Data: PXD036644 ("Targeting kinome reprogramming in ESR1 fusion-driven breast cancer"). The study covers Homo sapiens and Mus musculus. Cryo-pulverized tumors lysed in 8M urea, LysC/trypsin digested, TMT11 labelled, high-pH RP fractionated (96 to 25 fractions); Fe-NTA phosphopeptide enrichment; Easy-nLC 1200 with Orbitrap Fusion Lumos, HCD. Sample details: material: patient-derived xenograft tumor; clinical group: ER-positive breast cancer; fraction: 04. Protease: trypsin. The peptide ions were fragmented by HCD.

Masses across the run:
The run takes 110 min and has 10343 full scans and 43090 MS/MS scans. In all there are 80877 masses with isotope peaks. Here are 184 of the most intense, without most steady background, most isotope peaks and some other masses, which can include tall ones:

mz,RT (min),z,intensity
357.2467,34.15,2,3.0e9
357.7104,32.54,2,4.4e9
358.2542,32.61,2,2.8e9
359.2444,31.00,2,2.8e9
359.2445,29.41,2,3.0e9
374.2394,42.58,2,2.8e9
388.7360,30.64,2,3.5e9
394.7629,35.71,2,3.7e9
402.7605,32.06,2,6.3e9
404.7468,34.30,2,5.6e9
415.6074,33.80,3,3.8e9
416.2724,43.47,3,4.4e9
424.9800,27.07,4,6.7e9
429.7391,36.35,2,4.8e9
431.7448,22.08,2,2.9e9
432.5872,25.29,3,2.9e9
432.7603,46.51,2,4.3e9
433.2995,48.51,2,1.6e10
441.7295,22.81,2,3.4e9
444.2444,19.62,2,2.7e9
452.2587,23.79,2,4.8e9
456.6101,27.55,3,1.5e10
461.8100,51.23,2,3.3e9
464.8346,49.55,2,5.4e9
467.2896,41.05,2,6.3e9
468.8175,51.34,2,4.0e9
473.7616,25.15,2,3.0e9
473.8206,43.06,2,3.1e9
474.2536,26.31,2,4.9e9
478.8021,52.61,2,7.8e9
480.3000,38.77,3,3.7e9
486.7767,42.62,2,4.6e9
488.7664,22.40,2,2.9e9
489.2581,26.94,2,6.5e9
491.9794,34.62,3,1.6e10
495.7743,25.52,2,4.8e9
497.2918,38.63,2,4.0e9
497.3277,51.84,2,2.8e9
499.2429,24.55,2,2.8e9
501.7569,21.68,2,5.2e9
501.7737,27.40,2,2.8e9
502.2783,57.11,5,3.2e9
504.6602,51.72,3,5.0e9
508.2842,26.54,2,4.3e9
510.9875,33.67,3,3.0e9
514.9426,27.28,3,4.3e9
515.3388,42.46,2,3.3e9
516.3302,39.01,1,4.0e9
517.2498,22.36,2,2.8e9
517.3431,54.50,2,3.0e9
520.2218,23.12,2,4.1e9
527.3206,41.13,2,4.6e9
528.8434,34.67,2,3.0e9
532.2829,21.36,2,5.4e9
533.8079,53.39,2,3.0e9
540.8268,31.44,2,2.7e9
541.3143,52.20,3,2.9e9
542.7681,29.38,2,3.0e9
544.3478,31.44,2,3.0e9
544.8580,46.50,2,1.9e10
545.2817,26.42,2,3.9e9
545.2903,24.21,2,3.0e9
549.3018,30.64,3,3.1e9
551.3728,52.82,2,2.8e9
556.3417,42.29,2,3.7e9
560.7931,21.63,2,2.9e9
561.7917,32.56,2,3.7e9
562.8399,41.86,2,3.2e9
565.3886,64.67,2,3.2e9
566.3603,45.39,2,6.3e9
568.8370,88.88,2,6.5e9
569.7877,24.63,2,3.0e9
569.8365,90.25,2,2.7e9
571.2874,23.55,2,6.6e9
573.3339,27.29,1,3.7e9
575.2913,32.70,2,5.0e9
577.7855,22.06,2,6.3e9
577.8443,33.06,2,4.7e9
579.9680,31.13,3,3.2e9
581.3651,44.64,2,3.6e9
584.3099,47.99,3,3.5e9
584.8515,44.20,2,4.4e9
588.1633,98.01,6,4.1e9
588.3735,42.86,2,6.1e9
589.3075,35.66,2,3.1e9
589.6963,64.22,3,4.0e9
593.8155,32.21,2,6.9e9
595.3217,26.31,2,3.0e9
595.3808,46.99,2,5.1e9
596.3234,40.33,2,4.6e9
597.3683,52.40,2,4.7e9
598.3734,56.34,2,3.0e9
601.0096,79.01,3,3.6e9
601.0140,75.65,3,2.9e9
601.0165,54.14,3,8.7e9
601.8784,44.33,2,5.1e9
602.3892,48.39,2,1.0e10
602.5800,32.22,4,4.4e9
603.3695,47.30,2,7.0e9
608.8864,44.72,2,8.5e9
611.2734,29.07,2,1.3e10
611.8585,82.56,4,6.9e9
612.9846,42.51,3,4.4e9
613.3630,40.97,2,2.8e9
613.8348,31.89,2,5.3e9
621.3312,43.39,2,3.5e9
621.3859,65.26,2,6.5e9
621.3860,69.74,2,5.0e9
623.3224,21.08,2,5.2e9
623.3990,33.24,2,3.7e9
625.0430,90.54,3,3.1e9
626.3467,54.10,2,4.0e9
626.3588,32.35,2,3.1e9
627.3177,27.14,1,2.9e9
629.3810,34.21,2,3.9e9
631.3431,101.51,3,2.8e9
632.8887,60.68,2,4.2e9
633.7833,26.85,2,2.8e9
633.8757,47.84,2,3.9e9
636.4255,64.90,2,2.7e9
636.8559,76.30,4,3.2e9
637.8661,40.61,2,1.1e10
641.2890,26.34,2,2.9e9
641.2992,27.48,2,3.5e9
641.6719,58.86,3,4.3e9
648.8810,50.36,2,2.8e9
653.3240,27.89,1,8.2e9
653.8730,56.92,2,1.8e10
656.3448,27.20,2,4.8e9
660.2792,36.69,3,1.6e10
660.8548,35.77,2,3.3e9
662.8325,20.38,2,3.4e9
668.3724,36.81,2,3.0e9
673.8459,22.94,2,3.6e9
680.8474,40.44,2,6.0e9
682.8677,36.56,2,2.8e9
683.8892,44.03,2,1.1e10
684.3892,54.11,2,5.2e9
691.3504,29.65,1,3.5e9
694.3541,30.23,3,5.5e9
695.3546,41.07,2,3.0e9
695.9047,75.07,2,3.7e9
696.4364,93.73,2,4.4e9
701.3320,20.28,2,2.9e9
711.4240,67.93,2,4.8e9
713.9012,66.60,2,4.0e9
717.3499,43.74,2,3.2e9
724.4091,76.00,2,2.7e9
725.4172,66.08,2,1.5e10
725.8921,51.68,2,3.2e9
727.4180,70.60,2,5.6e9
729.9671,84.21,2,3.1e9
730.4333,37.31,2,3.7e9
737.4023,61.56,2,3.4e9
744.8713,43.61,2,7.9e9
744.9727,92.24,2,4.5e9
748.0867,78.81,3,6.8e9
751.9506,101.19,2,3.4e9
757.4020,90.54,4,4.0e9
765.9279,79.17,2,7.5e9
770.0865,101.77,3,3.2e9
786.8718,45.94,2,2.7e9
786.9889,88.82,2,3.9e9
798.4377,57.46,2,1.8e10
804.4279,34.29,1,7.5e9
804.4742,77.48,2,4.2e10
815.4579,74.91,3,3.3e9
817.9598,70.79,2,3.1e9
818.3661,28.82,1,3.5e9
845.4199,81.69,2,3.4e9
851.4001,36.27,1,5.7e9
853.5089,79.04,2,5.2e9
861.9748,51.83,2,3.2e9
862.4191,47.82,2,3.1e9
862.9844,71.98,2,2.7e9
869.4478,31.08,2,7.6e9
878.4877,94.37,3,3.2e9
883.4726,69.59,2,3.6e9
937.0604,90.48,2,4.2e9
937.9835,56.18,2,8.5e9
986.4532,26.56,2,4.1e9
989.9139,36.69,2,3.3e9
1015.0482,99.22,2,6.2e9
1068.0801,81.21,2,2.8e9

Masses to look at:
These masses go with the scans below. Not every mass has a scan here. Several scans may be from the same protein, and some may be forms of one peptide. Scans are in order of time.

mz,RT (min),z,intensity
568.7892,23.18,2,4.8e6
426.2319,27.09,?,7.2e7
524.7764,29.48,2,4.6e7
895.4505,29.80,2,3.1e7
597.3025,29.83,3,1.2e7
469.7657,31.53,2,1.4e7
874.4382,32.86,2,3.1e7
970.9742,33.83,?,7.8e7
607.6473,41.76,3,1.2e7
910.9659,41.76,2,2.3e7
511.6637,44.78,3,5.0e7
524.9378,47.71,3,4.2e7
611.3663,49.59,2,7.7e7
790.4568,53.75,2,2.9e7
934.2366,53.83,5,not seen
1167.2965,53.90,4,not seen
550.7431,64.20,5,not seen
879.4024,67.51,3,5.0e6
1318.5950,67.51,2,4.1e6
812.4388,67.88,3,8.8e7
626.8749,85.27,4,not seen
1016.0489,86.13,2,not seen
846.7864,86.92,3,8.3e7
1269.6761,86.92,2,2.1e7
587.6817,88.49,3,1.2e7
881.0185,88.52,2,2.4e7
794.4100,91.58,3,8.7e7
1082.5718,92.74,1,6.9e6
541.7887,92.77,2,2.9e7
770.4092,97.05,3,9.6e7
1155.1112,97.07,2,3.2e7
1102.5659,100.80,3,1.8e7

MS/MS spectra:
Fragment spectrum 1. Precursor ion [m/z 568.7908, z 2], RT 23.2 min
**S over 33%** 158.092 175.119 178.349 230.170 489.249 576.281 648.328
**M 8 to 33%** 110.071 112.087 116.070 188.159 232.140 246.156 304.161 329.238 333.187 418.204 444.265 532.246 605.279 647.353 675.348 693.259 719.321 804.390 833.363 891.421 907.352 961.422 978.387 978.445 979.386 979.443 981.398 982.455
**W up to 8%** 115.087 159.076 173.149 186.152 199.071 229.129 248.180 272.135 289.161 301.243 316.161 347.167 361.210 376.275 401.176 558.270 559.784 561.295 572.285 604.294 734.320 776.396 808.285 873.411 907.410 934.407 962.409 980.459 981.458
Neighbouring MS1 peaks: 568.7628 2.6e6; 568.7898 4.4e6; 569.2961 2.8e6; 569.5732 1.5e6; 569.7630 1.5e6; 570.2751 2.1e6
Best hit: [TMT6plex]-GSDSVESAR [0.99]
Explained peaks:
| m/z | ion |
|---|---|
| 175.12 | y1 |
| 246.16 | y2 |
| 333.19 | y3 |
| 561.30 | y5 |
| 648.33 | y6 |
| 489.25 | b3 |
| 576.28 | b4 |
| 675.35 | b5 |
| 804.39 | b6 |
| 891.42 | b7 |
| 158.09 | y1-NH3 |
| 229.13 | y2-NH3 |
| 316.16 | y3-NH3 |
| 833.36 | y8-NH3 |
| 558.27 | b4-H2O |
| 873.41 | b7-H2O |
| 647.35 | a5 |
| 776.40 | a6 |
| 559.78 | precursor-H2O++ |
| 112.09 | imm(R-NH3) |
| 230.17 | cleaved tag |

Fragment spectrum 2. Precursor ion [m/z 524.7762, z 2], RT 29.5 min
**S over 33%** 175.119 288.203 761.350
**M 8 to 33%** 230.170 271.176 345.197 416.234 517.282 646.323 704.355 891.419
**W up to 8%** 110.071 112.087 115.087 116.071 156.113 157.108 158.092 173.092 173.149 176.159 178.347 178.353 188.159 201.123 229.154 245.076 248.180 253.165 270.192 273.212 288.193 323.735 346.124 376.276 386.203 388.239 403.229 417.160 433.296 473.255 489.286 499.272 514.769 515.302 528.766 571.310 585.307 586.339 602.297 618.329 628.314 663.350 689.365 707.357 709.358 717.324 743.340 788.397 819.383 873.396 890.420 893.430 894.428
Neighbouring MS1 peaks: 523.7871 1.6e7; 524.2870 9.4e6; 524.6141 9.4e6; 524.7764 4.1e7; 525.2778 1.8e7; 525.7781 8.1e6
Best hit: [TMT6plex]-DATEDLR [0.90]
Explained peaks:
| m/z | ion |
|---|---|
| 175.12 | y1 |
| 288.20 | y2 |
| 403.23 | y3 |
| 704.36 | y6 |
| 345.20 | b1 |
| 416.23 | b2 |
| 517.28 | b3 |
| 646.32 | b4 |
| 761.35 | b5 |
| 157.11 | y1-H2O |
| 158.09 | y1-NH3 |
| 270.19 | y2-H2O |
| 271.18 | y2-NH3 |
| 386.20 | y3-NH3 |
| 499.27 | b3-H2O |
| 628.31 | b4-H2O |
| 743.34 | b5-H2O |
| 388.24 | a2 |
| 489.29 | a3 |
| 618.33 | a4 |
| 173.09 | internal AT |
| 245.08 | internal ED |
| 346.12 | internal TED |
| 417.16 | internal ATED |
| 112.09 | imm(R-NH3) |
| 230.17 | cleaved tag |

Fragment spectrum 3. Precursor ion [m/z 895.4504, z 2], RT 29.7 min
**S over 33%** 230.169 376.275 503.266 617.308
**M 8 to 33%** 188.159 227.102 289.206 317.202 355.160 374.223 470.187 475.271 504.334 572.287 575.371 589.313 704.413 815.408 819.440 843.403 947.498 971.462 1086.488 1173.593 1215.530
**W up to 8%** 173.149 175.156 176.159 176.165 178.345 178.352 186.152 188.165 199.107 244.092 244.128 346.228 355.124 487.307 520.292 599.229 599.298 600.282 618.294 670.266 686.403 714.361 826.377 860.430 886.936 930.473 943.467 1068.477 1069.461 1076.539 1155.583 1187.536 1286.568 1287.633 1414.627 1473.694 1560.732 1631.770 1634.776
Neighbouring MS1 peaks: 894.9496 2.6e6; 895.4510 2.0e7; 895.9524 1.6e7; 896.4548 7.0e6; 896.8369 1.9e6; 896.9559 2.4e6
Best hit: [TMT6plex]-SGENPEQDEAQK[TMT6plex] [0.99]
Explained peaks:
| m/z | ion |
|---|---|
| 376.28 | y1 |
| 504.33 | y2 |
| 575.37 | y3 |
| 704.41 | y4 |
| 819.44 | y5 |
| 947.50 | y6 |
| 1076.54 | y7 |
| 1173.59 | y8 |
| 1287.63 | y9 |
| 1473.69 | y11 |
| 317.20 | b1 |
| 374.22 | b2 |
| 503.27 | b3 |
| 617.31 | b4 |
| 714.36 | b5 |
| 843.40 | b6 |
| 971.46 | b7 |
| 1086.49 | b8 |
| 1215.53 | b9 |
| 1286.57 | b10 |
| 1414.63 | b11 |
| 487.31 | y2-NH3 |
| 686.40 | y4-H2O |
| 930.47 | y6-NH3 |
| 1155.58 | y8-H2O |
| 599.30 | b4-H2O |
| 600.28 | b4-NH3 |
| 826.38 | b6-NH3 |
| 1068.48 | b8-H2O |
| 1069.46 | b8-NH3 |
| 289.21 | a1 |
| 346.23 | a2 |
| 475.27 | a3 |
| 589.31 | a4 |
| 815.41 | a6 |
| 943.47 | a7 |
| 1187.54 | a9 |
| 886.94 | precursor-NH3++ |
| 199.11 | internal PE-CO |
| 227.10 | internal PE |
| 244.09 | internal EN |
| 355.16 | internal PEQ |
| 470.19 | internal ENPE |
| 599.23 | internal PEQDE |
| 670.27 | internal PEQDEA |
| 230.17 | cleaved tag |

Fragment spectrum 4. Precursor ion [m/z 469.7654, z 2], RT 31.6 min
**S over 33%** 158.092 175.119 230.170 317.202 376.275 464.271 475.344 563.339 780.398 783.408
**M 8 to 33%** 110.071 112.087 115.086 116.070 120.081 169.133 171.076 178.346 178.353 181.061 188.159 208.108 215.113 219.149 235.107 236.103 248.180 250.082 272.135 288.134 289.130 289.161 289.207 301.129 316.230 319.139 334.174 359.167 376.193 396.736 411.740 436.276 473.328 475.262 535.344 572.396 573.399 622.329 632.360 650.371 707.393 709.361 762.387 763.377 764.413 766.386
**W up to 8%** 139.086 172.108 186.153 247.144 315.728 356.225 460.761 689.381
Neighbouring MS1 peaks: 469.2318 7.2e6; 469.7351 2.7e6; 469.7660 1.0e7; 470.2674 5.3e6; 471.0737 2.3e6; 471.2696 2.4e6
Best hit: [TMT6plex]-SFVSGGR [0.99]
Explained peaks:
| m/z | ion |
|---|---|
| 175.12 | y1 |
| 289.16 | y3 |
| 376.19 | y4 |
| 475.26 | y5 |
| 622.33 | y6 |
| 317.20 | b1 |
| 464.27 | b2 |
| 563.34 | b3 |
| 650.37 | b4 |
| 707.39 | b5 |
| 764.41 | b6 |
| 158.09 | y1-NH3 |
| 215.11 | y2-NH3 |
| 272.14 | y3-NH3 |
| 359.17 | y4-NH3 |
| 632.36 | b4-H2O |
| 689.38 | b5-H2O |
| 289.21 | a1 |
| 436.28 | a2 |
| 535.34 | a3 |
| 460.76 | precursor-H2O++ |
| 219.15 | internal FV-CO |
| 247.14 | internal FV |
| 334.17 | internal FVS |
| 112.09 | imm(R-NH3) |
| 120.08 | imm(F) |
| 230.17 | cleaved tag |

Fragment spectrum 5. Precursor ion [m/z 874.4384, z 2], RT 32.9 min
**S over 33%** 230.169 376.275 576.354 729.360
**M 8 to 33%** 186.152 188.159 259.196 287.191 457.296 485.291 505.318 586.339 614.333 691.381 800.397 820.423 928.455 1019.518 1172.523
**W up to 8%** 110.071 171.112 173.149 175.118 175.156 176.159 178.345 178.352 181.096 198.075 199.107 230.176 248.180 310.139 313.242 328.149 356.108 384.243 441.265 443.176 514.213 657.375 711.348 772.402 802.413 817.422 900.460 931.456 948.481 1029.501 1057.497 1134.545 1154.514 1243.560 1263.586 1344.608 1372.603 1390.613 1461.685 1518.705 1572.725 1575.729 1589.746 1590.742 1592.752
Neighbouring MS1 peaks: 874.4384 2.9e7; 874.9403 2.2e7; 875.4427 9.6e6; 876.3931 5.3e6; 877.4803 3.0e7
Best hit: [TMT6plex]-GPTEDAQEDAEK[TMT6plex] [0.99]
Explained peaks:
| m/z | ion |
|---|---|
| 376.28 | y1 |
| 505.32 | y2 |
| 576.35 | y3 |
| 691.38 | y4 |
| 820.42 | y5 |
| 948.48 | y6 |
| 1019.52 | y7 |
| 1134.55 | y8 |
| 1263.59 | y9 |
| 1461.69 | y11 |
| 287.19 | b1 |
| 384.24 | b2 |
| 485.29 | b3 |
| 614.33 | b4 |
| 729.36 | b5 |
| 800.40 | b6 |
| 928.46 | b7 |
| 1057.50 | b8 |
| 1172.52 | b9 |
| 1243.56 | b10 |
| 1372.60 | b11 |
| 802.41 | y5-H2O |
| 931.46 | y6-NH3 |
| 711.35 | b5-H2O |
| 1154.51 | b9-H2O |
| 259.20 | a1 |
| 457.30 | a3 |
| 586.34 | a4 |
| 772.40 | a6 |
| 900.46 | a7 |
| 1029.50 | a8 |
| 1344.61 | a11 |
| 171.11 | internal PT-CO |
| 181.10 | internal PT-H2O |
| 199.11 | internal PT |
| 310.14 | internal PTE-H2O |
| 328.15 | internal PTE |
| 443.18 | internal PTED |
| 514.21 | internal PTEDA |
| 230.17 | cleaved tag |

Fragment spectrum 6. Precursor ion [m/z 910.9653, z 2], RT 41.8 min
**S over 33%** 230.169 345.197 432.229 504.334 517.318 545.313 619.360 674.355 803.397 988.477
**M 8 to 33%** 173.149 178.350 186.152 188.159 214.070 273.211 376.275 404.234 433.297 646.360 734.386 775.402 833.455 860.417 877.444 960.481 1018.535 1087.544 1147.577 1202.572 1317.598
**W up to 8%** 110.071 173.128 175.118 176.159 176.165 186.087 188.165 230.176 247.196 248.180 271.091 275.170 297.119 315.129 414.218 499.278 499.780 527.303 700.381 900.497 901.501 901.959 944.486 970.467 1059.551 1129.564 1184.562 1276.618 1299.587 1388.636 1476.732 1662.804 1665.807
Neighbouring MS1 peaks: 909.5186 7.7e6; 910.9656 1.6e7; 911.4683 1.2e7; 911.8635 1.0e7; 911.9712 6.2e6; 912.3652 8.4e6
Best hit: [TMT6plex]-DSLEEGQVDDAGK[TMT6plex] [0.99]
Explained peaks:
| m/z | ion |
|---|---|
| 376.28 | y1 |
| 433.30 | y2 |
| 504.33 | y3 |
| 619.36 | y4 |
| 734.39 | y5 |
| 833.46 | y6 |
| 1018.54 | y8 |
| 1147.58 | y9 |
| 1276.62 | y10 |
| 1476.73 | y12 |
| 345.20 | b1 |
| 432.23 | b2 |
| 545.31 | b3 |
| 674.36 | b4 |
| 803.40 | b5 |
| 860.42 | b6 |
| 988.48 | b7 |
| 1087.54 | b8 |
| 1202.57 | b9 |
| 1317.60 | b10 |
| 1388.64 | b11 |
| 944.49 | y7-NH3 |
| 1129.56 | y9-H2O |
| 414.22 | b2-H2O |
| 527.30 | b3-H2O |
| 970.47 | b7-H2O |
| 1184.56 | b9-H2O |
| 1299.59 | b10-H2O |
| 404.23 | a2 |
| 517.32 | a3 |
| 646.36 | a4 |
| 775.40 | a5 |
| 960.48 | a7 |
| 1059.55 | a8 |
| 901.96 | precursor-H2O++ |
| 186.09 | internal GQ |
| 297.12 | internal EGQ-H2O |
| 315.13 | internal EGQ |
| 230.17 | cleaved tag |

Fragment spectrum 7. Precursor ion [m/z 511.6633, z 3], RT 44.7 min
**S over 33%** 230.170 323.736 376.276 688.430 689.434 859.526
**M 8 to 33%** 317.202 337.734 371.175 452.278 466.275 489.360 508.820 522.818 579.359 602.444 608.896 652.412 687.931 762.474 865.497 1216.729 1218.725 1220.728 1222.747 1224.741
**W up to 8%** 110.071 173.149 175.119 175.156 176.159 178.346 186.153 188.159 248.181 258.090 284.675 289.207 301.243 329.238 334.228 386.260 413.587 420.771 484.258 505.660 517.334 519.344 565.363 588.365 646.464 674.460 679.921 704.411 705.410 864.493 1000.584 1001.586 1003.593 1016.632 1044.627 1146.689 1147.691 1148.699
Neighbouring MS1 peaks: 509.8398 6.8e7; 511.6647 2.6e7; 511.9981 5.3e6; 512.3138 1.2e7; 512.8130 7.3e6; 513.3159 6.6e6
Best hit: [TMT6plex]-SK[TMT6plex]PC[Carbamidomethyl]LIK[TMT6plex] [0.99]
Explained peaks:
| m/z | ion |
|---|---|
| 376.28 | y1 |
| 489.36 | y2 |
| 602.44 | y3 |
| 762.47 | y4 |
| 859.53 | y5 |
| 608.90 | y6++ |
| 317.20 | b1 |
| 674.46 | b2 |
| 337.73 | b2++ |
| 386.26 | b3++ |
| 466.28 | b4++ |
| 1044.63 | b5 |
| 522.82 | b5++ |
| 579.36 | b6++ |
| 289.21 | a1 |
| 646.46 | a2 |
| 1016.63 | a5 |
| 505.66 | precursor-H2O+++ |
| 371.18 | internal PC[Carbamidomethyl]L |
| 484.26 | internal PC[Carbamidomethyl]LI |
| 230.17 | cleaved tag |

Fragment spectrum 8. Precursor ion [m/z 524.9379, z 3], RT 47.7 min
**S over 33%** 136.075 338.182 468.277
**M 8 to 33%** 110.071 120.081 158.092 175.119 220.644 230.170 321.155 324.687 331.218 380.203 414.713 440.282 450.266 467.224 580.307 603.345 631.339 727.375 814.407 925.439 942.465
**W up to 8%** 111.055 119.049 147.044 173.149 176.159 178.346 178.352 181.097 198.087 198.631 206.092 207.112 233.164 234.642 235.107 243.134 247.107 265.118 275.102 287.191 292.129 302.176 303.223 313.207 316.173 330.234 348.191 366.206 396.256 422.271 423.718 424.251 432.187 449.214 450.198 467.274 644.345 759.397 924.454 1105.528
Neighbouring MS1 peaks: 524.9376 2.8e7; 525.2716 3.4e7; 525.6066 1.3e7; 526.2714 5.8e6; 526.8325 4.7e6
Best hit: [TMT6plex]-THYQSFLEYR [0.99]
Explained peaks:
| m/z | ion |
|---|---|
| 175.12 | y1 |
| 338.18 | y2 |
| 467.22 | y3 |
| 580.31 | y4 |
| 727.38 | y5 |
| 814.41 | y6 |
| 942.47 | y7 |
| 1105.53 | y8 |
| 331.22 | b1 |
| 468.28 | b2 |
| 234.64 | b2++ |
| 631.34 | b3 |
| 316.17 | b3++ |
| 759.40 | b4 |
| 380.20 | b4++ |
| 423.72 | b5++ |
| 158.09 | y1-NH3 |
| 321.16 | y2-NH3 |
| 449.21 | y3-H2O |
| 450.20 | y3-NH3 |
| 924.45 | y7-H2O |
| 925.44 | y7-NH3 |
| 450.27 | b2-H2O |
| 414.71 | b5-H2O++ |
| 303.22 | a1 |
| 440.28 | a2 |
| 603.35 | a3 |
| 207.11 | internal SF-CO |
| 235.11 | internal SF |
| 243.13 | internal LE |
| 292.13 | internal YQ |
| 348.19 | internal SFL |
| 110.07 | imm(H) |
| 120.08 | imm(F) |
| 136.08 | imm(Y) |
| 230.17 | cleaved tag |

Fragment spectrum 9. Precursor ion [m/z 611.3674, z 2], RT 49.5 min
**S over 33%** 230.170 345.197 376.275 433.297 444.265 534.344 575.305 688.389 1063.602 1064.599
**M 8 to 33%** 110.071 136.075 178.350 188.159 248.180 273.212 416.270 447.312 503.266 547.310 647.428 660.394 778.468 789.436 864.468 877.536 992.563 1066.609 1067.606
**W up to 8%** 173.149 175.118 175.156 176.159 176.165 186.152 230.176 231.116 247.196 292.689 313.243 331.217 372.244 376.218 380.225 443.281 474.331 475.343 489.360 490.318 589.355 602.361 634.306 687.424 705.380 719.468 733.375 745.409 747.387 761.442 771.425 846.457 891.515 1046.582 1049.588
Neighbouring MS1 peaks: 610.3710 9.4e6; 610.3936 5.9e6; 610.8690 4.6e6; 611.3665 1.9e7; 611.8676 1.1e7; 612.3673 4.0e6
Best hit: [TMT6plex]-DVMITGK[TMT6plex] [0.99]
Explained peaks:
| m/z | ion |
|---|---|
| 376.28 | y1 |
| 433.30 | y2 |
| 534.34 | y3 |
| 647.43 | y4 |
| 778.47 | y5 |
| 877.54 | y6 |
| 345.20 | b1 |
| 444.27 | b2 |
| 575.31 | b3 |
| 688.39 | b4 |
| 789.44 | b5 |
| 846.46 | b6 |
| 761.44 | y5-NH3 |
| 771.43 | b5-H2O |
| 416.27 | a2 |
| 547.31 | a3 |
| 660.39 | a4 |
| 602.36 | precursor-H2O++ |
| 231.12 | internal VM |
| 230.17 | cleaved tag |

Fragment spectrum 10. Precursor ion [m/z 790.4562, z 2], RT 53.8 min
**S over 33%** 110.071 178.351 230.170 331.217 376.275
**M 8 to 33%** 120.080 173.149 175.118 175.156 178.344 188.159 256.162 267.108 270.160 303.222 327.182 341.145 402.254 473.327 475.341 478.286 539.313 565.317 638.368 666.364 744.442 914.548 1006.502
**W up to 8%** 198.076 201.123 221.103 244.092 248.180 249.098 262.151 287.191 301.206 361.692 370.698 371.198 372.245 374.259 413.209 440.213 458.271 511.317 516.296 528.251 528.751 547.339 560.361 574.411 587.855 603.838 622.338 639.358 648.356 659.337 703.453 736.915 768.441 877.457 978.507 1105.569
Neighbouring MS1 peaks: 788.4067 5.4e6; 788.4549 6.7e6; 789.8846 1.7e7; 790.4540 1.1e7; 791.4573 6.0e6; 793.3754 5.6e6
Best hit: [TMT6plex]-TFSTPNEVVK[TMT6plex] [0.99]
Explained peaks:
| m/z | ion |
|---|---|
| 376.28 | y1 |
| 475.34 | y2 |
| 574.41 | y3 |
| 703.45 | y4 |
| 914.55 | y6 |
| 331.22 | b1 |
| 478.29 | b2 |
| 565.32 | b3 |
| 666.36 | b4 |
| 877.46 | b6 |
| 1006.50 | b7 |
| 1105.57 | b8 |
| 648.36 | b4-H2O |
| 303.22 | a1 |
| 638.37 | a4 |
| 978.51 | a7 |
| 341.15 | internal PNE |
| 440.21 | internal PNEV |
| 120.08 | imm(F) |
| 230.17 | cleaved tag |

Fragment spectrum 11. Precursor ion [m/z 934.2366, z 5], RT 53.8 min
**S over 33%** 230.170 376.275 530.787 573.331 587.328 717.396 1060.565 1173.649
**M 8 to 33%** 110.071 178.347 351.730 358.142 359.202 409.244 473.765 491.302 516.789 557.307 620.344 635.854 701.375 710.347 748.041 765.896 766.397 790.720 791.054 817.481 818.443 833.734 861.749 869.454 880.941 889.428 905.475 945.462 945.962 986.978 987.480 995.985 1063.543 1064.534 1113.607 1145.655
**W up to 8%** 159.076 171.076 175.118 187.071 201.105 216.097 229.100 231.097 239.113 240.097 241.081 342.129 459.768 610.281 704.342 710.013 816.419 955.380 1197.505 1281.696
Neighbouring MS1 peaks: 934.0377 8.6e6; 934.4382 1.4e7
Best hit: [TMT6plex]-K[TMT6plex]DDENIPMETEETHLEETTESQQN[Deamidated]GEEGTSTPEDK[TMT6plex] with an M+1 precursor [0.70] / [TMT6plex]-K[TMT6plex]DDENIPMETEETHLEETTESQQNGEEGTSTPEDK[TMT6plex] with an M+2 precursor [0.10] / none of these [0.20]
Either deamidation, or the instrument picked a heavier isotope.
Explained peaks, taking the likeliest candidate:
| m/z | ion |
|---|---|
| 376.28 | y1 |
| 491.30 | y2 |
| 620.34 | y3 |
| 717.40 | y4 |
| 359.20 | y4++ |
| 818.44 | y5 |
| 905.48 | y6 |
| 1063.54 | y8 |
| 351.73 | b2++ |
| 817.48 | b3 |
| 409.24 | b3++ |
| 473.77 | b4++ |
| 1060.57 | b5 |
| 530.79 | b5++ |
| 1173.65 | b6 |
| 587.33 | b6++ |
| 635.85 | b7++ |
| 701.38 | b8++ |
| 765.90 | b9++ |
| 816.42 | b10++ |
| 880.94 | b11++ |
| 945.46 | b12++ |
| 995.99 | b13++ |
| 710.01 | b14+++ |
| 790.72 | b16+++ |
| 833.73 | b17+++ |
| 986.98 | b13-H2O++ |
| 987.48 | b13-NH3++ |
| 1145.66 | a6 |
| 159.08 | internal GT |
| 187.07 | internal GE |
| 201.11 | internal PM-CO |
| 216.10 | internal SQ |
| 229.10 | internal PM |
| 231.10 | internal ET |
| 239.11 | internal TH |
| 342.13 | internal PED |
| 358.14 | internal PME |
| 110.07 | imm(H) |
| 230.17 | cleaved tag |
| 710.35 | b14+++ iso1 |
| 766.40 | b9++ iso1 |
| 791.05 | b16+++ iso1 |
| 945.96 | b12++ iso1 |

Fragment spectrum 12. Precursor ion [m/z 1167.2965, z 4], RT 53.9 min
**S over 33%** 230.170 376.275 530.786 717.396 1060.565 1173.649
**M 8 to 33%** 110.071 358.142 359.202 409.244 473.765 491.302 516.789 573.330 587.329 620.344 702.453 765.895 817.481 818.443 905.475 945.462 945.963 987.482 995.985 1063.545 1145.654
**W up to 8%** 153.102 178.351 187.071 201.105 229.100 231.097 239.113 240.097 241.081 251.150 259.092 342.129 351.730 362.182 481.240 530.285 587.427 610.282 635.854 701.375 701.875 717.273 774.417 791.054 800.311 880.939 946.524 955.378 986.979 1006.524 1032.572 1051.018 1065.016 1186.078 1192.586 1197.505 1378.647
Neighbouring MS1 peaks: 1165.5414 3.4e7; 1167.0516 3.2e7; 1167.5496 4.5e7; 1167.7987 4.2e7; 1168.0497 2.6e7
Best hit: [TMT6plex]-K[TMT6plex]DDENIPMETEETHLEETTESQQNGEEGTSTPEDK[TMT6plex] with an M+1 precursor [0.75] / [TMT6plex]-K[TMT6plex]DDENIPMETEETHLEETTESQQN[Deamidated]GEEGTSTPEDK[TMT6plex] [0.20]
Either deamidation, or the instrument picked a heavier isotope.
Explained peaks, taking the likeliest candidate:
| m/z | ion |
|---|---|
| 376.28 | y1 |
| 491.30 | y2 |
| 620.34 | y3 |
| 717.40 | y4 |
| 359.20 | y4++ |
| 818.44 | y5 |
| 905.48 | y6 |
| 1006.52 | y7 |
| 1063.55 | y8 |
| 1192.59 | y9 |
| 1378.65 | y11 |
| 587.43 | b1 |
| 702.45 | b2 |
| 351.73 | b2++ |
| 817.48 | b3 |
| 409.24 | b3++ |
| 946.52 | b4 |
| 473.77 | b4++ |
| 1060.57 | b5 |
| 530.79 | b5++ |
| 1173.65 | b6 |
| 587.33 | b6++ |
| 635.85 | b7++ |
| 701.38 | b8++ |
| 765.90 | b9++ |
| 880.94 | b11++ |
| 945.46 | b12++ |
| 995.99 | b13++ |
| 986.98 | b13-H2O++ |
| 987.48 | b13-NH3++ |
| 1032.57 | a5 |
| 1145.65 | a6 |
| 187.07 | internal GE |
| 201.11 | internal PM-CO |
| 229.10 | internal PM |
| 231.10 | internal ET |
| 239.11 | internal TH |
| 241.08 | internal EE-H2O |
| 251.15 | internal HL |
| 259.09 | internal EE |
| 342.13 | internal PED |
| 358.14 | internal PME |
| 481.24 | internal ETHL |
| 717.27 | internal PMETEE |
| 110.07 | imm(H) |
| 230.17 | cleaved tag |
| 701.88 | b8++ iso1 |
| 945.96 | b12++ iso1 |

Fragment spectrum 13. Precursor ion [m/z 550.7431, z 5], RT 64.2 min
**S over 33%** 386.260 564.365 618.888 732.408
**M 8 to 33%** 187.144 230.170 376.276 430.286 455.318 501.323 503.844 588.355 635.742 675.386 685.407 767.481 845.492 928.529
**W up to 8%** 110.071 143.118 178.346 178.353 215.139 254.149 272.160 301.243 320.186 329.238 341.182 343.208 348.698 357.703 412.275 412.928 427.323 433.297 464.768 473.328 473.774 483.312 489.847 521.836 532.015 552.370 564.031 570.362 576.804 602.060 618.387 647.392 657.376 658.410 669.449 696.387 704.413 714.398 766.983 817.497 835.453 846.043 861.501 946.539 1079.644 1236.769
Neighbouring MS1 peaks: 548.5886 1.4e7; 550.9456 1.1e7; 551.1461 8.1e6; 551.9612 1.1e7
Best hit: [TMT6plex]-VTASSGITIPK[TMT6plex]PPK[TMT6plex]PPDK[TMT6plex] [0.99]
Explained peaks:
| m/z | ion |
|---|---|
| 376.28 | y1 |
| 685.41 | y4 |
| 343.21 | y4++ |
| 521.84 | y5++ |
| 570.36 | y6++ |
| 1236.77 | y7 |
| 618.89 | y7++ |
| 412.93 | y7+++ |
| 532.02 | y8+++ |
| 846.04 | y9++ |
| 564.37 | y9+++ |
| 602.06 | y10+++ |
| 635.74 | y11+++ |
| 329.24 | b1 |
| 430.29 | b2 |
| 501.32 | b3 |
| 588.36 | b4 |
| 675.39 | b5 |
| 732.41 | b6 |
| 845.49 | b7 |
| 946.54 | b8 |
| 412.28 | b2-H2O |
| 483.31 | b3-H2O |
| 657.38 | b5-H2O |
| 714.40 | b6-H2O |
| 928.53 | b8-H2O |
| 301.24 | a1 |
| 473.33 | a3 |
| 647.39 | a5 |
| 704.41 | a6 |
| 817.50 | a7 |
| 187.14 | internal IT-CO |
| 215.14 | internal IT |
| 254.15 | internal GIT-H2O |
| 272.16 | internal GIT |
| 427.32 | internal PK[TMT6plex]-CO |
| 455.32 | internal PK[TMT6plex] |
| 552.37 | internal PK[TMT6plex]P |
| 669.45 | internal TIPK[TMT6plex] |
| 861.50 | internal PPK[TMT6plex]PPD |
| 230.17 | cleaved tag |

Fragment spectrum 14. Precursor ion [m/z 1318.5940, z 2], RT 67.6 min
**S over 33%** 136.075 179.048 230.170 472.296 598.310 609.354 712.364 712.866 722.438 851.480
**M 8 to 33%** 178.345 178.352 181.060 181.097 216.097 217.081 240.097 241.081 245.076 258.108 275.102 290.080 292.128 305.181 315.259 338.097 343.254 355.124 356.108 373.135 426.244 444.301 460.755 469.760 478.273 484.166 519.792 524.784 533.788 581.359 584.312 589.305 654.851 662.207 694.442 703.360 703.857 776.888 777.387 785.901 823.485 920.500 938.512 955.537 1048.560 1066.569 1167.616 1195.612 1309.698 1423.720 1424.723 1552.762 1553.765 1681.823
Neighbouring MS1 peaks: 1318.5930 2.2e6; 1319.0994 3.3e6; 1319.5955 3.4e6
Best hit: [TMT6plex]-LEHLESQELDEQIYQEDEC[Carbamidomethyl] [0.99]
Explained peaks:
| m/z | ion |
|---|---|
| 179.05 | y1 |
| 343.25 | b1 |
| 472.30 | b2 |
| 609.35 | b3 |
| 722.44 | b4 |
| 851.48 | b5 |
| 938.51 | b6 |
| 1066.57 | b7 |
| 1195.61 | b8 |
| 654.85 | b9++ |
| 1423.72 | b10 |
| 712.36 | b10++ |
| 1552.76 | b11 |
| 776.89 | b11++ |
| 290.08 | y2-H2O |
| 662.21 | y5-H2O |
| 920.50 | b6-H2O |
| 1048.56 | b7-H2O |
| 703.36 | b10-H2O++ |
| 703.86 | b10-NH3++ |
| 315.26 | a1 |
| 444.30 | a2 |
| 581.36 | a3 |
| 694.44 | a4 |
| 823.49 | a5 |
| 1167.62 | a8 |
| 216.10 | internal SQ |
| 217.08 | internal ES |
| 240.10 | internal QE-H2O |
| 245.08 | internal DE |
| 258.11 | internal QE |
| 292.13 | internal YQ |
| 355.12 | internal DEQ-H2O |
| 373.14 | internal DEQ |
| 136.08 | imm(Y) |
| 230.17 | cleaved tag |
| 712.87 | b10++ iso1 |
| 777.39 | b11++ iso1 |
| 1424.72 | b10 iso1 |
| 1553.77 | b11 iso1 |

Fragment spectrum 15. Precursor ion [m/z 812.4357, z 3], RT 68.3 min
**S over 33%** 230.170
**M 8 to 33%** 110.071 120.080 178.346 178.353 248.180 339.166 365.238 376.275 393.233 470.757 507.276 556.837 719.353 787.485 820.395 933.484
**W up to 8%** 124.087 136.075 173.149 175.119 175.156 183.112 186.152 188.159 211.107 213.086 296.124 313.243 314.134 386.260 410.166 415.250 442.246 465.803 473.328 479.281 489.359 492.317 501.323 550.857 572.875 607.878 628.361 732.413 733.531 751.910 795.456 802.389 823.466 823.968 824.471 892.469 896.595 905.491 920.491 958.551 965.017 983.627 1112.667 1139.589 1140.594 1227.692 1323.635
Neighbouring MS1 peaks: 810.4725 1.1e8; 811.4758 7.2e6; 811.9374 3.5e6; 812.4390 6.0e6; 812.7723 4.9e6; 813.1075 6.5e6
Best hit: [TMT6plex]-YNPDTLFQDESYK[TMT6plex]K[TMT6plex] [0.99]
Explained peaks:
| m/z | ion |
|---|---|
| 376.28 | y1 |
| 733.53 | y2 |
| 896.60 | y3 |
| 983.63 | y4 |
| 492.32 | y4++ |
| 1112.67 | y5 |
| 556.84 | y5++ |
| 1227.69 | y6 |
| 751.91 | y8++ |
| 965.02 | y12++ |
| 393.23 | b1 |
| 507.28 | b2 |
| 719.35 | b4 |
| 820.40 | b5 |
| 933.48 | b6 |
| 1323.64 | b9 |
| 802.39 | b5-H2O |
| 365.24 | a1 |
| 479.28 | a2 |
| 905.49 | a6 |
| 296.12 | internal PDT-H2O |
| 314.13 | internal PDT |
| 120.08 | imm(F) |
| 136.08 | imm(Y) |
| 230.17 | cleaved tag |

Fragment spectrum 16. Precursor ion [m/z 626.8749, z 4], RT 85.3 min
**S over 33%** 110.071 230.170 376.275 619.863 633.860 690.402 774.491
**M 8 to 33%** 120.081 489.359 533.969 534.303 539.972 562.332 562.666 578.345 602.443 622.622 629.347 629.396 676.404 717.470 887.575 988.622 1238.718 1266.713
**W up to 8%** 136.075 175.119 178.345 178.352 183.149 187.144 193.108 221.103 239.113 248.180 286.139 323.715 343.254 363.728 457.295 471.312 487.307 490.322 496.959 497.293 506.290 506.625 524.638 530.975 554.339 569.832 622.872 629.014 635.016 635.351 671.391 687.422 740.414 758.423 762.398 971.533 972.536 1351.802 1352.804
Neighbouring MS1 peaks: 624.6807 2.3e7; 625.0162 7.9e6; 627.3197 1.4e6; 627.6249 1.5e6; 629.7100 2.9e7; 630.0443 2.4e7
Best hit: [TMT6plex]-LFRPVAAD[Dehydrated]GQLHTLGDLLK[TMT6plex] [0.85] / none of these [0.15]
Explained peaks:
| m/z | ion |
|---|---|
| 376.28 | y1 |
| 489.36 | y2 |
| 602.44 | y3 |
| 717.47 | y4 |
| 774.49 | y5 |
| 887.58 | y6 |
| 988.62 | y7 |
| 343.25 | b1 |
| 490.32 | b2 |
| 323.72 | b3++ |
| 457.30 | b6++ |
| 569.83 | b9++ |
| 1266.71 | b10 |
| 633.86 | b10++ |
| 690.40 | b11++ |
| 506.29 | b12+++ |
| 539.97 | b13+++ |
| 635.02 | b16+++ |
| 554.34 | y8-H2O++ |
| 629.40 | b3-NH3 |
| 363.73 | b4-NH3++ |
| 1238.72 | a10 |
| 622.62 | precursor-NH3++++ |
| 221.10 | internal HT-H2O |
| 239.11 | internal HT |
| 286.14 | internal LGD |
| 110.07 | imm(H) |
| 120.08 | imm(F) |
| 230.17 | cleaved tag |
| 506.63 | b12+++ iso1 |
| 622.87 | precursor-NH3++++ iso1 |
| 635.35 | b16+++ iso1 |

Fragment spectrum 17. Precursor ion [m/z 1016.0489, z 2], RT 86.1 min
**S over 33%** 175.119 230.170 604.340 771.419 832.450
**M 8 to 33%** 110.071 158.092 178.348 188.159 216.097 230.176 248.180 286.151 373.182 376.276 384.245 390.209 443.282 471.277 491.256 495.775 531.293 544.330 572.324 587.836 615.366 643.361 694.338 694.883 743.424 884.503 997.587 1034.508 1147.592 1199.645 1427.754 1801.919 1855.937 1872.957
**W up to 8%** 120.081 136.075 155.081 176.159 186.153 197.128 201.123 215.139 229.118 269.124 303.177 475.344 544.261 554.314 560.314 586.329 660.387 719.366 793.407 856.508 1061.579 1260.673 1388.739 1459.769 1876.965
Best hit: [TMT6plex]-PGSTAQILSDLDLTSQR [0.99]
Explained peaks:
| m/z | ion |
|---|---|
| 175.12 | y1 |
| 303.18 | y2 |
| 390.21 | y3 |
| 491.26 | y4 |
| 604.34 | y5 |
| 719.37 | y6 |
| 832.45 | y7 |
| 1034.51 | y9 |
| 1147.59 | y10 |
| 1260.67 | y11 |
| 1388.74 | y12 |
| 1459.77 | y13 |
| 384.25 | b2 |
| 471.28 | b3 |
| 572.32 | b4 |
| 643.36 | b5 |
| 771.42 | b6 |
| 884.50 | b7 |
| 997.59 | b8 |
| 1199.65 | b10 |
| 1427.75 | b12 |
| 158.09 | y1-NH3 |
| 286.15 | y2-NH3 |
| 373.18 | y3-NH3 |
| 586.33 | y5-H2O |
| 554.31 | b4-H2O |
| 443.28 | a3 |
| 544.33 | a4 |
| 615.37 | a5 |
| 743.42 | a6 |
| 856.51 | a7 |
| 197.13 | internal LT-H2O |
| 201.12 | internal LS |
| 215.14 | internal LT |
| 216.10 | internal SQ |
| 229.12 | internal DL |
| 230.17 | cleaved tag |

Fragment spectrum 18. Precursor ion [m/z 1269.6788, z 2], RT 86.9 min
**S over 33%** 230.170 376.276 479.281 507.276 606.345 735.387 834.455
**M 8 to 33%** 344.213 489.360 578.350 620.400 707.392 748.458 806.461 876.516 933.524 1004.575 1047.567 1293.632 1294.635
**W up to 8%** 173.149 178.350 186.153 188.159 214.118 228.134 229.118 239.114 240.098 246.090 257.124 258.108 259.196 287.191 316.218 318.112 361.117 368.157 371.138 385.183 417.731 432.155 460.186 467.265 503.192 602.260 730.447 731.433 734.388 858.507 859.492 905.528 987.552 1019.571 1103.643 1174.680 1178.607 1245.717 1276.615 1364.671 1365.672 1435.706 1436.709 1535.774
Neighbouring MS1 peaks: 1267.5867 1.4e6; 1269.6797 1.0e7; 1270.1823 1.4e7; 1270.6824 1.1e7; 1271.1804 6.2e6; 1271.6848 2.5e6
Best hit: [TMT6plex]-GGYVEVVNMDAAVQQQMLK[TMT6plex] [0.99]
Explained peaks:
| m/z | ion |
|---|---|
| 376.28 | y1 |
| 489.36 | y2 |
| 620.40 | y3 |
| 748.46 | y4 |
| 876.52 | y5 |
| 1004.58 | y6 |
| 1103.64 | y7 |
| 1174.68 | y8 |
| 1245.72 | y9 |
| 287.19 | b1 |
| 344.21 | b2 |
| 507.28 | b3 |
| 606.35 | b4 |
| 735.39 | b5 |
| 834.46 | b6 |
| 933.52 | b7 |
| 1047.57 | b8 |
| 1178.61 | b9 |
| 1293.63 | b10 |
| 1364.67 | b11 |
| 1435.71 | b12 |
| 730.45 | y4-H2O |
| 731.43 | y4-NH3 |
| 859.49 | y5-NH3 |
| 987.55 | y6-NH3 |
| 1276.62 | b10-NH3 |
| 259.20 | a1 |
| 316.22 | a2 |
| 479.28 | a3 |
| 578.35 | a4 |
| 707.39 | a5 |
| 806.46 | a6 |
| 905.53 | a7 |
| 1019.57 | a8 |
| 214.12 | internal VN |
| 228.13 | internal VQ |
| 229.12 | internal VE |
| 246.09 | internal NM |
| 257.12 | internal QQ |
| 258.11 | internal DAA |
| 318.11 | internal MDA |
| 361.12 | internal NMD |
| 385.18 | internal QQQ |
| 432.16 | internal NMDA |
| 460.19 | internal VNMD |
| 230.17 | cleaved tag |
| 1294.64 | b10 iso1 |
| 1365.67 | b11 iso1 |
| 1436.71 | b12 iso1 |

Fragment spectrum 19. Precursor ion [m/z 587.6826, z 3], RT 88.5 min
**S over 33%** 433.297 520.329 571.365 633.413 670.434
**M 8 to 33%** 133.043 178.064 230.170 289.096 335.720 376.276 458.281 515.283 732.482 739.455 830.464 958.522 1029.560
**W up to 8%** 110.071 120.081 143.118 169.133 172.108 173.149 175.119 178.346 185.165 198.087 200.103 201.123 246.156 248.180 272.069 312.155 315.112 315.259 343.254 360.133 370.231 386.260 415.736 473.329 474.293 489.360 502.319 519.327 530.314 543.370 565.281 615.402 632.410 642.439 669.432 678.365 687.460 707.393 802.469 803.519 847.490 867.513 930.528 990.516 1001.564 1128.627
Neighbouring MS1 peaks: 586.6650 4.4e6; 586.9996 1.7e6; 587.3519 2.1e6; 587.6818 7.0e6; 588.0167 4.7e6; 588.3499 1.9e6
Best hit: [TMT6plex]-IDLVC[Carbamidomethyl]QAVLSGK[TMT6plex] [0.99]
Explained peaks:
| m/z | ion |
|---|---|
| 376.28 | y1 |
| 433.30 | y2 |
| 520.33 | y3 |
| 633.41 | y4 |
| 732.48 | y5 |
| 803.52 | y6 |
| 343.25 | b1 |
| 458.28 | b2 |
| 571.37 | b3 |
| 670.43 | b4 |
| 830.46 | b5 |
| 958.52 | b6 |
| 1029.56 | b7 |
| 1128.63 | b8 |
| 502.32 | y3-H2O |
| 615.40 | y4-H2O |
| 315.26 | a1 |
| 543.37 | a3 |
| 642.44 | a4 |
| 802.47 | a5 |
| 930.53 | a6 |
| 1001.56 | a7 |
| 172.11 | internal QA-CO |
| 200.10 | internal QA |
| 201.12 | internal LS |
| 289.10 | internal C[Carbamidomethyl]Q |
| 360.13 | internal C[Carbamidomethyl]QA |
| 133.04 | imm(C(cam)) |
| 230.17 | cleaved tag |

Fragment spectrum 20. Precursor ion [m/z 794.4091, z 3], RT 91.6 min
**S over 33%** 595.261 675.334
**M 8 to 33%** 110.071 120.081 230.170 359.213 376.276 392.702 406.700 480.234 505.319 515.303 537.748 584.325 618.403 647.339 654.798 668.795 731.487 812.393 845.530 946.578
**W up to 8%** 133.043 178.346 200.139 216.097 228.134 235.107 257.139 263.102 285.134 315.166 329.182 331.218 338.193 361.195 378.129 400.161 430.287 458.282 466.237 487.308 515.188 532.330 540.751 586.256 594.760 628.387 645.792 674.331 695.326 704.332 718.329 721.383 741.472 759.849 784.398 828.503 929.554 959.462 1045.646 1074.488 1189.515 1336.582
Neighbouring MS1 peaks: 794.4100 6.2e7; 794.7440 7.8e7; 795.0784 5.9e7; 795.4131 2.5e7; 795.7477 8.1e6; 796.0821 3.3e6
Best hit: [TMT6plex]-EVGC[Carbamidomethyl]HFDDFVTNLIEK[TMT6plex] [0.99]
Explained peaks:
| m/z | ion |
|---|---|
| 376.28 | y1 |
| 505.32 | y2 |
| 618.40 | y3 |
| 731.49 | y4 |
| 845.53 | y5 |
| 946.58 | y6 |
| 1045.65 | y7 |
| 359.21 | b1 |
| 458.28 | b2 |
| 515.30 | b3 |
| 675.33 | b4 |
| 812.39 | b5 |
| 406.70 | b5++ |
| 959.46 | b6 |
| 480.23 | b6++ |
| 1074.49 | b7 |
| 537.75 | b7++ |
| 1189.52 | b8 |
| 595.26 | b8++ |
| 1336.58 | b9 |
| 668.80 | b9++ |
| 718.33 | b10++ |
| 828.50 | y5-NH3 |
| 929.55 | y6-NH3 |
| 586.26 | b8-H2O++ |
| 759.85 | b11-H2O++ |
| 331.22 | a1 |
| 430.29 | a2 |
| 487.31 | a3 |
| 647.34 | a4 |
| 784.40 | a5 |
| 200.14 | internal NL-CO |
| 216.10 | internal TN |
| 228.13 | internal NL |
| 235.11 | internal FD-CO |
| 257.14 | internal HF-CO |
| 263.10 | internal FD |
| 285.13 | internal HF |
| 315.17 | internal VTN |
| 329.18 | internal TNL |
| 378.13 | internal FDD |
| 400.16 | internal HFD |
| 515.19 | internal HFDD |
| 110.07 | imm(H) |
| 120.08 | imm(F) |
| 133.04 | imm(C(cam)) |
| 230.17 | cleaved tag |

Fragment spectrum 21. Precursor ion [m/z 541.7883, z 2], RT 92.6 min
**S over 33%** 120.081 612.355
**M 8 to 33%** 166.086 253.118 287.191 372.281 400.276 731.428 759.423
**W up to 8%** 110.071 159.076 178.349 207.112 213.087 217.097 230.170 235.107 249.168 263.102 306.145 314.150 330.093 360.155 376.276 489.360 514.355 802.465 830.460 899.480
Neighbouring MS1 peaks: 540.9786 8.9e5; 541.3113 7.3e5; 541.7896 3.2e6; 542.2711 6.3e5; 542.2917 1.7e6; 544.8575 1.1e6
Best hit: [TMT6plex]-GLPDFASF [0.99]
Explained peaks:
| m/z | ion |
|---|---|
| 166.09 | y1 |
| 253.12 | y2 |
| 287.19 | b1 |
| 400.28 | b2 |
| 612.36 | b4 |
| 759.42 | b5 |
| 830.46 | b6 |
| 235.11 | y2-H2O |
| 306.15 | y3-H2O |
| 899.48 | b7-H2O |
| 372.28 | a2 |
| 731.43 | a5 |
| 802.47 | a6 |
| 159.08 | internal AS |
| 213.09 | internal PD |
| 263.10 | internal DF |
| 360.16 | internal PDF |
| 120.08 | imm(F) |
| 230.17 | cleaved tag |

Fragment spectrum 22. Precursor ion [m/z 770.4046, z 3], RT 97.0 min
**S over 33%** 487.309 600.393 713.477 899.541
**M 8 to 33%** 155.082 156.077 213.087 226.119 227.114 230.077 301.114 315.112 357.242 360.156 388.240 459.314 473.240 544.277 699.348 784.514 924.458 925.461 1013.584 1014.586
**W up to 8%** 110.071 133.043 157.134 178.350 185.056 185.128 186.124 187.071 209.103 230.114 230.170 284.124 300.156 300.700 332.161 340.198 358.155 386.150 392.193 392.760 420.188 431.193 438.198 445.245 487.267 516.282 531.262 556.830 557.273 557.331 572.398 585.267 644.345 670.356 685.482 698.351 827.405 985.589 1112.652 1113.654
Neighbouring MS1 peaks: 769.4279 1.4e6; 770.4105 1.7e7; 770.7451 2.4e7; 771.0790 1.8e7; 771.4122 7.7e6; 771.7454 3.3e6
Best hit: [TMT6plex]-GTVLLADNVIC[Carbamidomethyl]PGAPDFLAH [0.99]
Explained peaks:
| m/z | ion |
|---|---|
| 156.08 | y1 |
| 227.11 | y2 |
| 340.20 | y3 |
| 487.27 | y4 |
| 699.35 | y6 |
| 827.41 | y8 |
| 924.46 | y9 |
| 388.24 | b2 |
| 487.31 | b3 |
| 600.39 | b4 |
| 713.48 | b5 |
| 784.51 | b6 |
| 899.54 | b7 |
| 1013.58 | b8 |
| 1112.65 | b9 |
| 209.10 | y2-H2O |
| 459.31 | a3 |
| 572.40 | a4 |
| 685.48 | a5 |
| 985.59 | a8 |
| 155.08 | internal PG |
| 157.13 | internal LA-CO |
| 185.13 | internal LA |
| 187.07 | internal AD |
| 213.09 | internal PD |
| 226.12 | internal PGA |
| 230.08 | internal DN |
| 284.12 | internal APD |
| 300.16 | internal LAD |
| 301.11 | internal ADN |
| 315.11 | internal C[Carbamidomethyl]PG |
| 360.16 | internal PDF |
| 386.15 | internal C[Carbamidomethyl]PGA |
| 431.19 | internal APDF |
| 438.20 | internal PGAPD |
| 473.24 | internal PDFL |
| 544.28 | internal PDFLA |
| 585.27 | internal PGAPDF |
| 110.07 | imm(H) |
| 133.04 | imm(C(cam)) |
| 230.17 | cleaved tag |
| 925.46 | y9 iso1 |
| 1014.59 | b8 iso1 |
| 1113.65 | b9 iso1 |

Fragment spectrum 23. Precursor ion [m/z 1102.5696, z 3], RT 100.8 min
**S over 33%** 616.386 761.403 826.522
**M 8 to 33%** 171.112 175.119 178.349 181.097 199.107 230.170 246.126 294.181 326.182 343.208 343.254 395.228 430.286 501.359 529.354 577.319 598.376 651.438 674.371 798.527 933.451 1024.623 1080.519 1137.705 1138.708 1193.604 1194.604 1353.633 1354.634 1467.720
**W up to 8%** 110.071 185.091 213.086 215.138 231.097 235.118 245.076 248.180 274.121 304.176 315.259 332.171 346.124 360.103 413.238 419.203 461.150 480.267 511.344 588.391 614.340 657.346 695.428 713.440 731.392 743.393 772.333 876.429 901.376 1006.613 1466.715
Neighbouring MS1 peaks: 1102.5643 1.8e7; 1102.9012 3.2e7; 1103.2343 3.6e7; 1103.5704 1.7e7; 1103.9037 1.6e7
Best hit: [TMT6plex]-LSVSPLPTLTEDDELLC[Carbamidomethyl]LFGDSPPHPAR [0.99]
Explained peaks:
| m/z | ion |
|---|---|
| 175.12 | y1 |
| 343.21 | y3 |
| 480.27 | y4 |
| 577.32 | y5 |
| 674.37 | y6 |
| 761.40 | y7 |
| 876.43 | y8 |
| 933.45 | y9 |
| 1080.52 | y10 |
| 1193.60 | y11 |
| 1353.63 | y12 |
| 1466.72 | y13 |
| 343.25 | b1 |
| 430.29 | b2 |
| 529.35 | b3 |
| 616.39 | b4 |
| 713.44 | b5 |
| 826.52 | b6 |
| 1024.62 | b8 |
| 1137.71 | b9 |
| 326.18 | y3-NH3 |
| 657.35 | y6-NH3 |
| 743.39 | y7-H2O |
| 511.34 | b3-H2O |
| 598.38 | b4-H2O |
| 695.43 | b5-H2O |
| 1006.61 | b8-H2O |
| 315.26 | a1 |
| 501.36 | a3 |
| 588.39 | a4 |
| 798.53 | a6 |
| 171.11 | internal PT-CO |
| 181.10 | internal PT-H2O |
| 185.09 | internal SP |
| 199.11 | internal PT |
| 213.09 | internal TE-H2O |
| 215.14 | internal TL |
| 231.10 | internal TE |
| 235.12 | internal PH |
| 245.08 | internal ED |
| 246.13 | internal LC[Carbamidomethyl]-CO |
| 274.12 | internal LC[Carbamidomethyl] |
| 332.17 | internal PPH |
| 346.12 | internal TED |
| 360.10 | internal EDD |
| 395.23 | internal SPLP |
| 413.24 | internal PTLT |
| 419.20 | internal SPPH |
| 461.15 | internal TEDD |
| 110.07 | imm(H) |
| 230.17 | cleaved tag |
| 1138.71 | b9 iso1 |
| 1194.60 | y11 iso1 |
| 1354.63 | y12 iso1 |
| 1467.72 | y13 iso1 |

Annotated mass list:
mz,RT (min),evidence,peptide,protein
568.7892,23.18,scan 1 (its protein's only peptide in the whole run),[TMT6plex]-GSDSVESAR,NME3 (rests on one peptide)
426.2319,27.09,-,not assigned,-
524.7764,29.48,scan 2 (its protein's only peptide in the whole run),[TMT6plex]-DATEDLR,TMED8 (or a close relative) (rests on one peptide)
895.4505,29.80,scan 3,[TMT6plex]-SGENPEQDEAQK[TMT6plex],Soat1
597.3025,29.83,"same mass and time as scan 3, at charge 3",[TMT6plex]-SGENPEQDEAQK[TMT6plex],Soat1
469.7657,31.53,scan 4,[TMT6plex]-SFVSGGR,Plxnb2
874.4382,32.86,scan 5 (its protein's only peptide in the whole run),[TMT6plex]-GPTEDAQEDAEK[TMT6plex],CLEC16A (rests on one peptide)
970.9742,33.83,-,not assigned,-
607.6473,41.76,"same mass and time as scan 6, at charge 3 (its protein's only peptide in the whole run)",[TMT6plex]-DSLEEGQVDDAGK[TMT6plex],TMCC1 (rests on one peptide)
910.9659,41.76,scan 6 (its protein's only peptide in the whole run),[TMT6plex]-DSLEEGQVDDAGK[TMT6plex],TMCC1 (rests on one peptide)
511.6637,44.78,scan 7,[TMT6plex]-SK[TMT6plex]PC[Carbamidomethyl]LIK[TMT6plex],WIZ
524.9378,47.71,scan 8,[TMT6plex]-THYQSFLEYR,COMT
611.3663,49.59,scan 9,[TMT6plex]-DVMITGK[TMT6plex],Plxnb2
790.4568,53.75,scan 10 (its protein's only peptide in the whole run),[TMT6plex]-TFSTPNEVVK[TMT6plex],ZBTB2 (rests on one peptide)
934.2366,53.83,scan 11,[TMT6plex]-K[TMT6plex]DDENIPMETEETHLEETTESQQN[Deamidated]GEEGTSTPEDK[TMT6plex] with an M+1 precursor (uncertain),"SMARCE1, if the peptide is right"
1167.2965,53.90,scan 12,[TMT6plex]-K[TMT6plex]DDENIPMETEETHLEETTESQQNGEEGTSTPEDK[TMT6plex] with an M+1 precursor (uncertain),SMARCE1
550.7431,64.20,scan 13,[TMT6plex]-VTASSGITIPK[TMT6plex]PPK[TMT6plex]PPDK[TMT6plex],SMARCE1
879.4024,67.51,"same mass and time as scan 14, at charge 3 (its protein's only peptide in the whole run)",[TMT6plex]-LEHLESQELDEQIYQEDEC[Carbamidomethyl],ETV6 (rests on one peptide)
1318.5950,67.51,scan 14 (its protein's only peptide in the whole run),[TMT6plex]-LEHLESQELDEQIYQEDEC[Carbamidomethyl],ETV6 (rests on one peptide)
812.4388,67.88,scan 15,[TMT6plex]-YNPDTLFQDESYK[TMT6plex]K[TMT6plex],CHD8
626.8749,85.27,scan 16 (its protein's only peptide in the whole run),[TMT6plex]-LFRPVAAD[Dehydrated]GQLHTLGDLLK[TMT6plex],ATG5 (rests on one peptide)
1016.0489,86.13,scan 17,[TMT6plex]-PGSTAQILSDLDLTSQR,Plxnb2
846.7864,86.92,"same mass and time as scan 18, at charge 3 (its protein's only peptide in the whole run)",[TMT6plex]-GGYVEVVNMDAAVQQQMLK[TMT6plex],GPT (rests on one peptide)
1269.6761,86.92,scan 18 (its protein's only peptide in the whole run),[TMT6plex]-GGYVEVVNMDAAVQQQMLK[TMT6plex],GPT (rests on one peptide)
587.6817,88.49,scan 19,[TMT6plex]-IDLVC[Carbamidomethyl]QAVLSGK[TMT6plex],CHD8
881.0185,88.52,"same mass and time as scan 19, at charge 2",[TMT6plex]-IDLVC[Carbamidomethyl]QAVLSGK[TMT6plex],CHD8
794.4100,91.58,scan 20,[TMT6plex]-EVGC[Carbamidomethyl]HFDDFVTNLIEK[TMT6plex],Soat1
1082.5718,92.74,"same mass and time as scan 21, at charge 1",[TMT6plex]-GLPDFASF,DECR2
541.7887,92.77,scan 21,[TMT6plex]-GLPDFASF,DECR2
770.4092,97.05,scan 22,[TMT6plex]-GTVLLADNVIC[Carbamidomethyl]PGAPDFLAH,COMT
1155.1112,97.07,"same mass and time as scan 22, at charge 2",[TMT6plex]-GTVLLADNVIC[Carbamidomethyl]PGAPDFLAH,COMT
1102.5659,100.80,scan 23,[TMT6plex]-LSVSPLPTLTEDDELLC[Carbamidomethyl]LFGDSPPHPAR,Plxnb2

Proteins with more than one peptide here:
- Scans 3 and 20: 2 peptides of Sterol O-acyltransferase 1 (Soat1, Q61263, Mus musculus). These scans cover residues 10-21 and 58-73 of its 540 residues.
- Scans 4, 9, 17 and 23: 4 peptides of Plexin-B2 (Plxnb2, B2RXS4, Mus musculus). These scans cover residues 541-568, 996-1002, 1299-1305 and 1523-1539 of its 1842 residues.
- Scans 8 and 22: 2 peptides of Catechol O-methyltransferase (COMT, P21964, Homo sapiens). These scans cover residues 213-232 and 242-251 of its 271 residues.
- Scans 12 and 13: 2 peptides of SWI/SNF-related matrix-associated actin-dependent regulator of chromatin subfamily E member 1 (SMARCE1, Q969G3, Homo sapiens). These scans cover residues 51-68 and 333-367 of its 411 residues. Scan 11 may belong here too.
- Scans 15 and 19: 2 peptides of Chromodomain-helicase-DNA-binding protein 8 (CHD8, Q9HCK8, Homo sapiens). These scans cover residues 1555-1568 and 2164-2175 of its 2581 residues.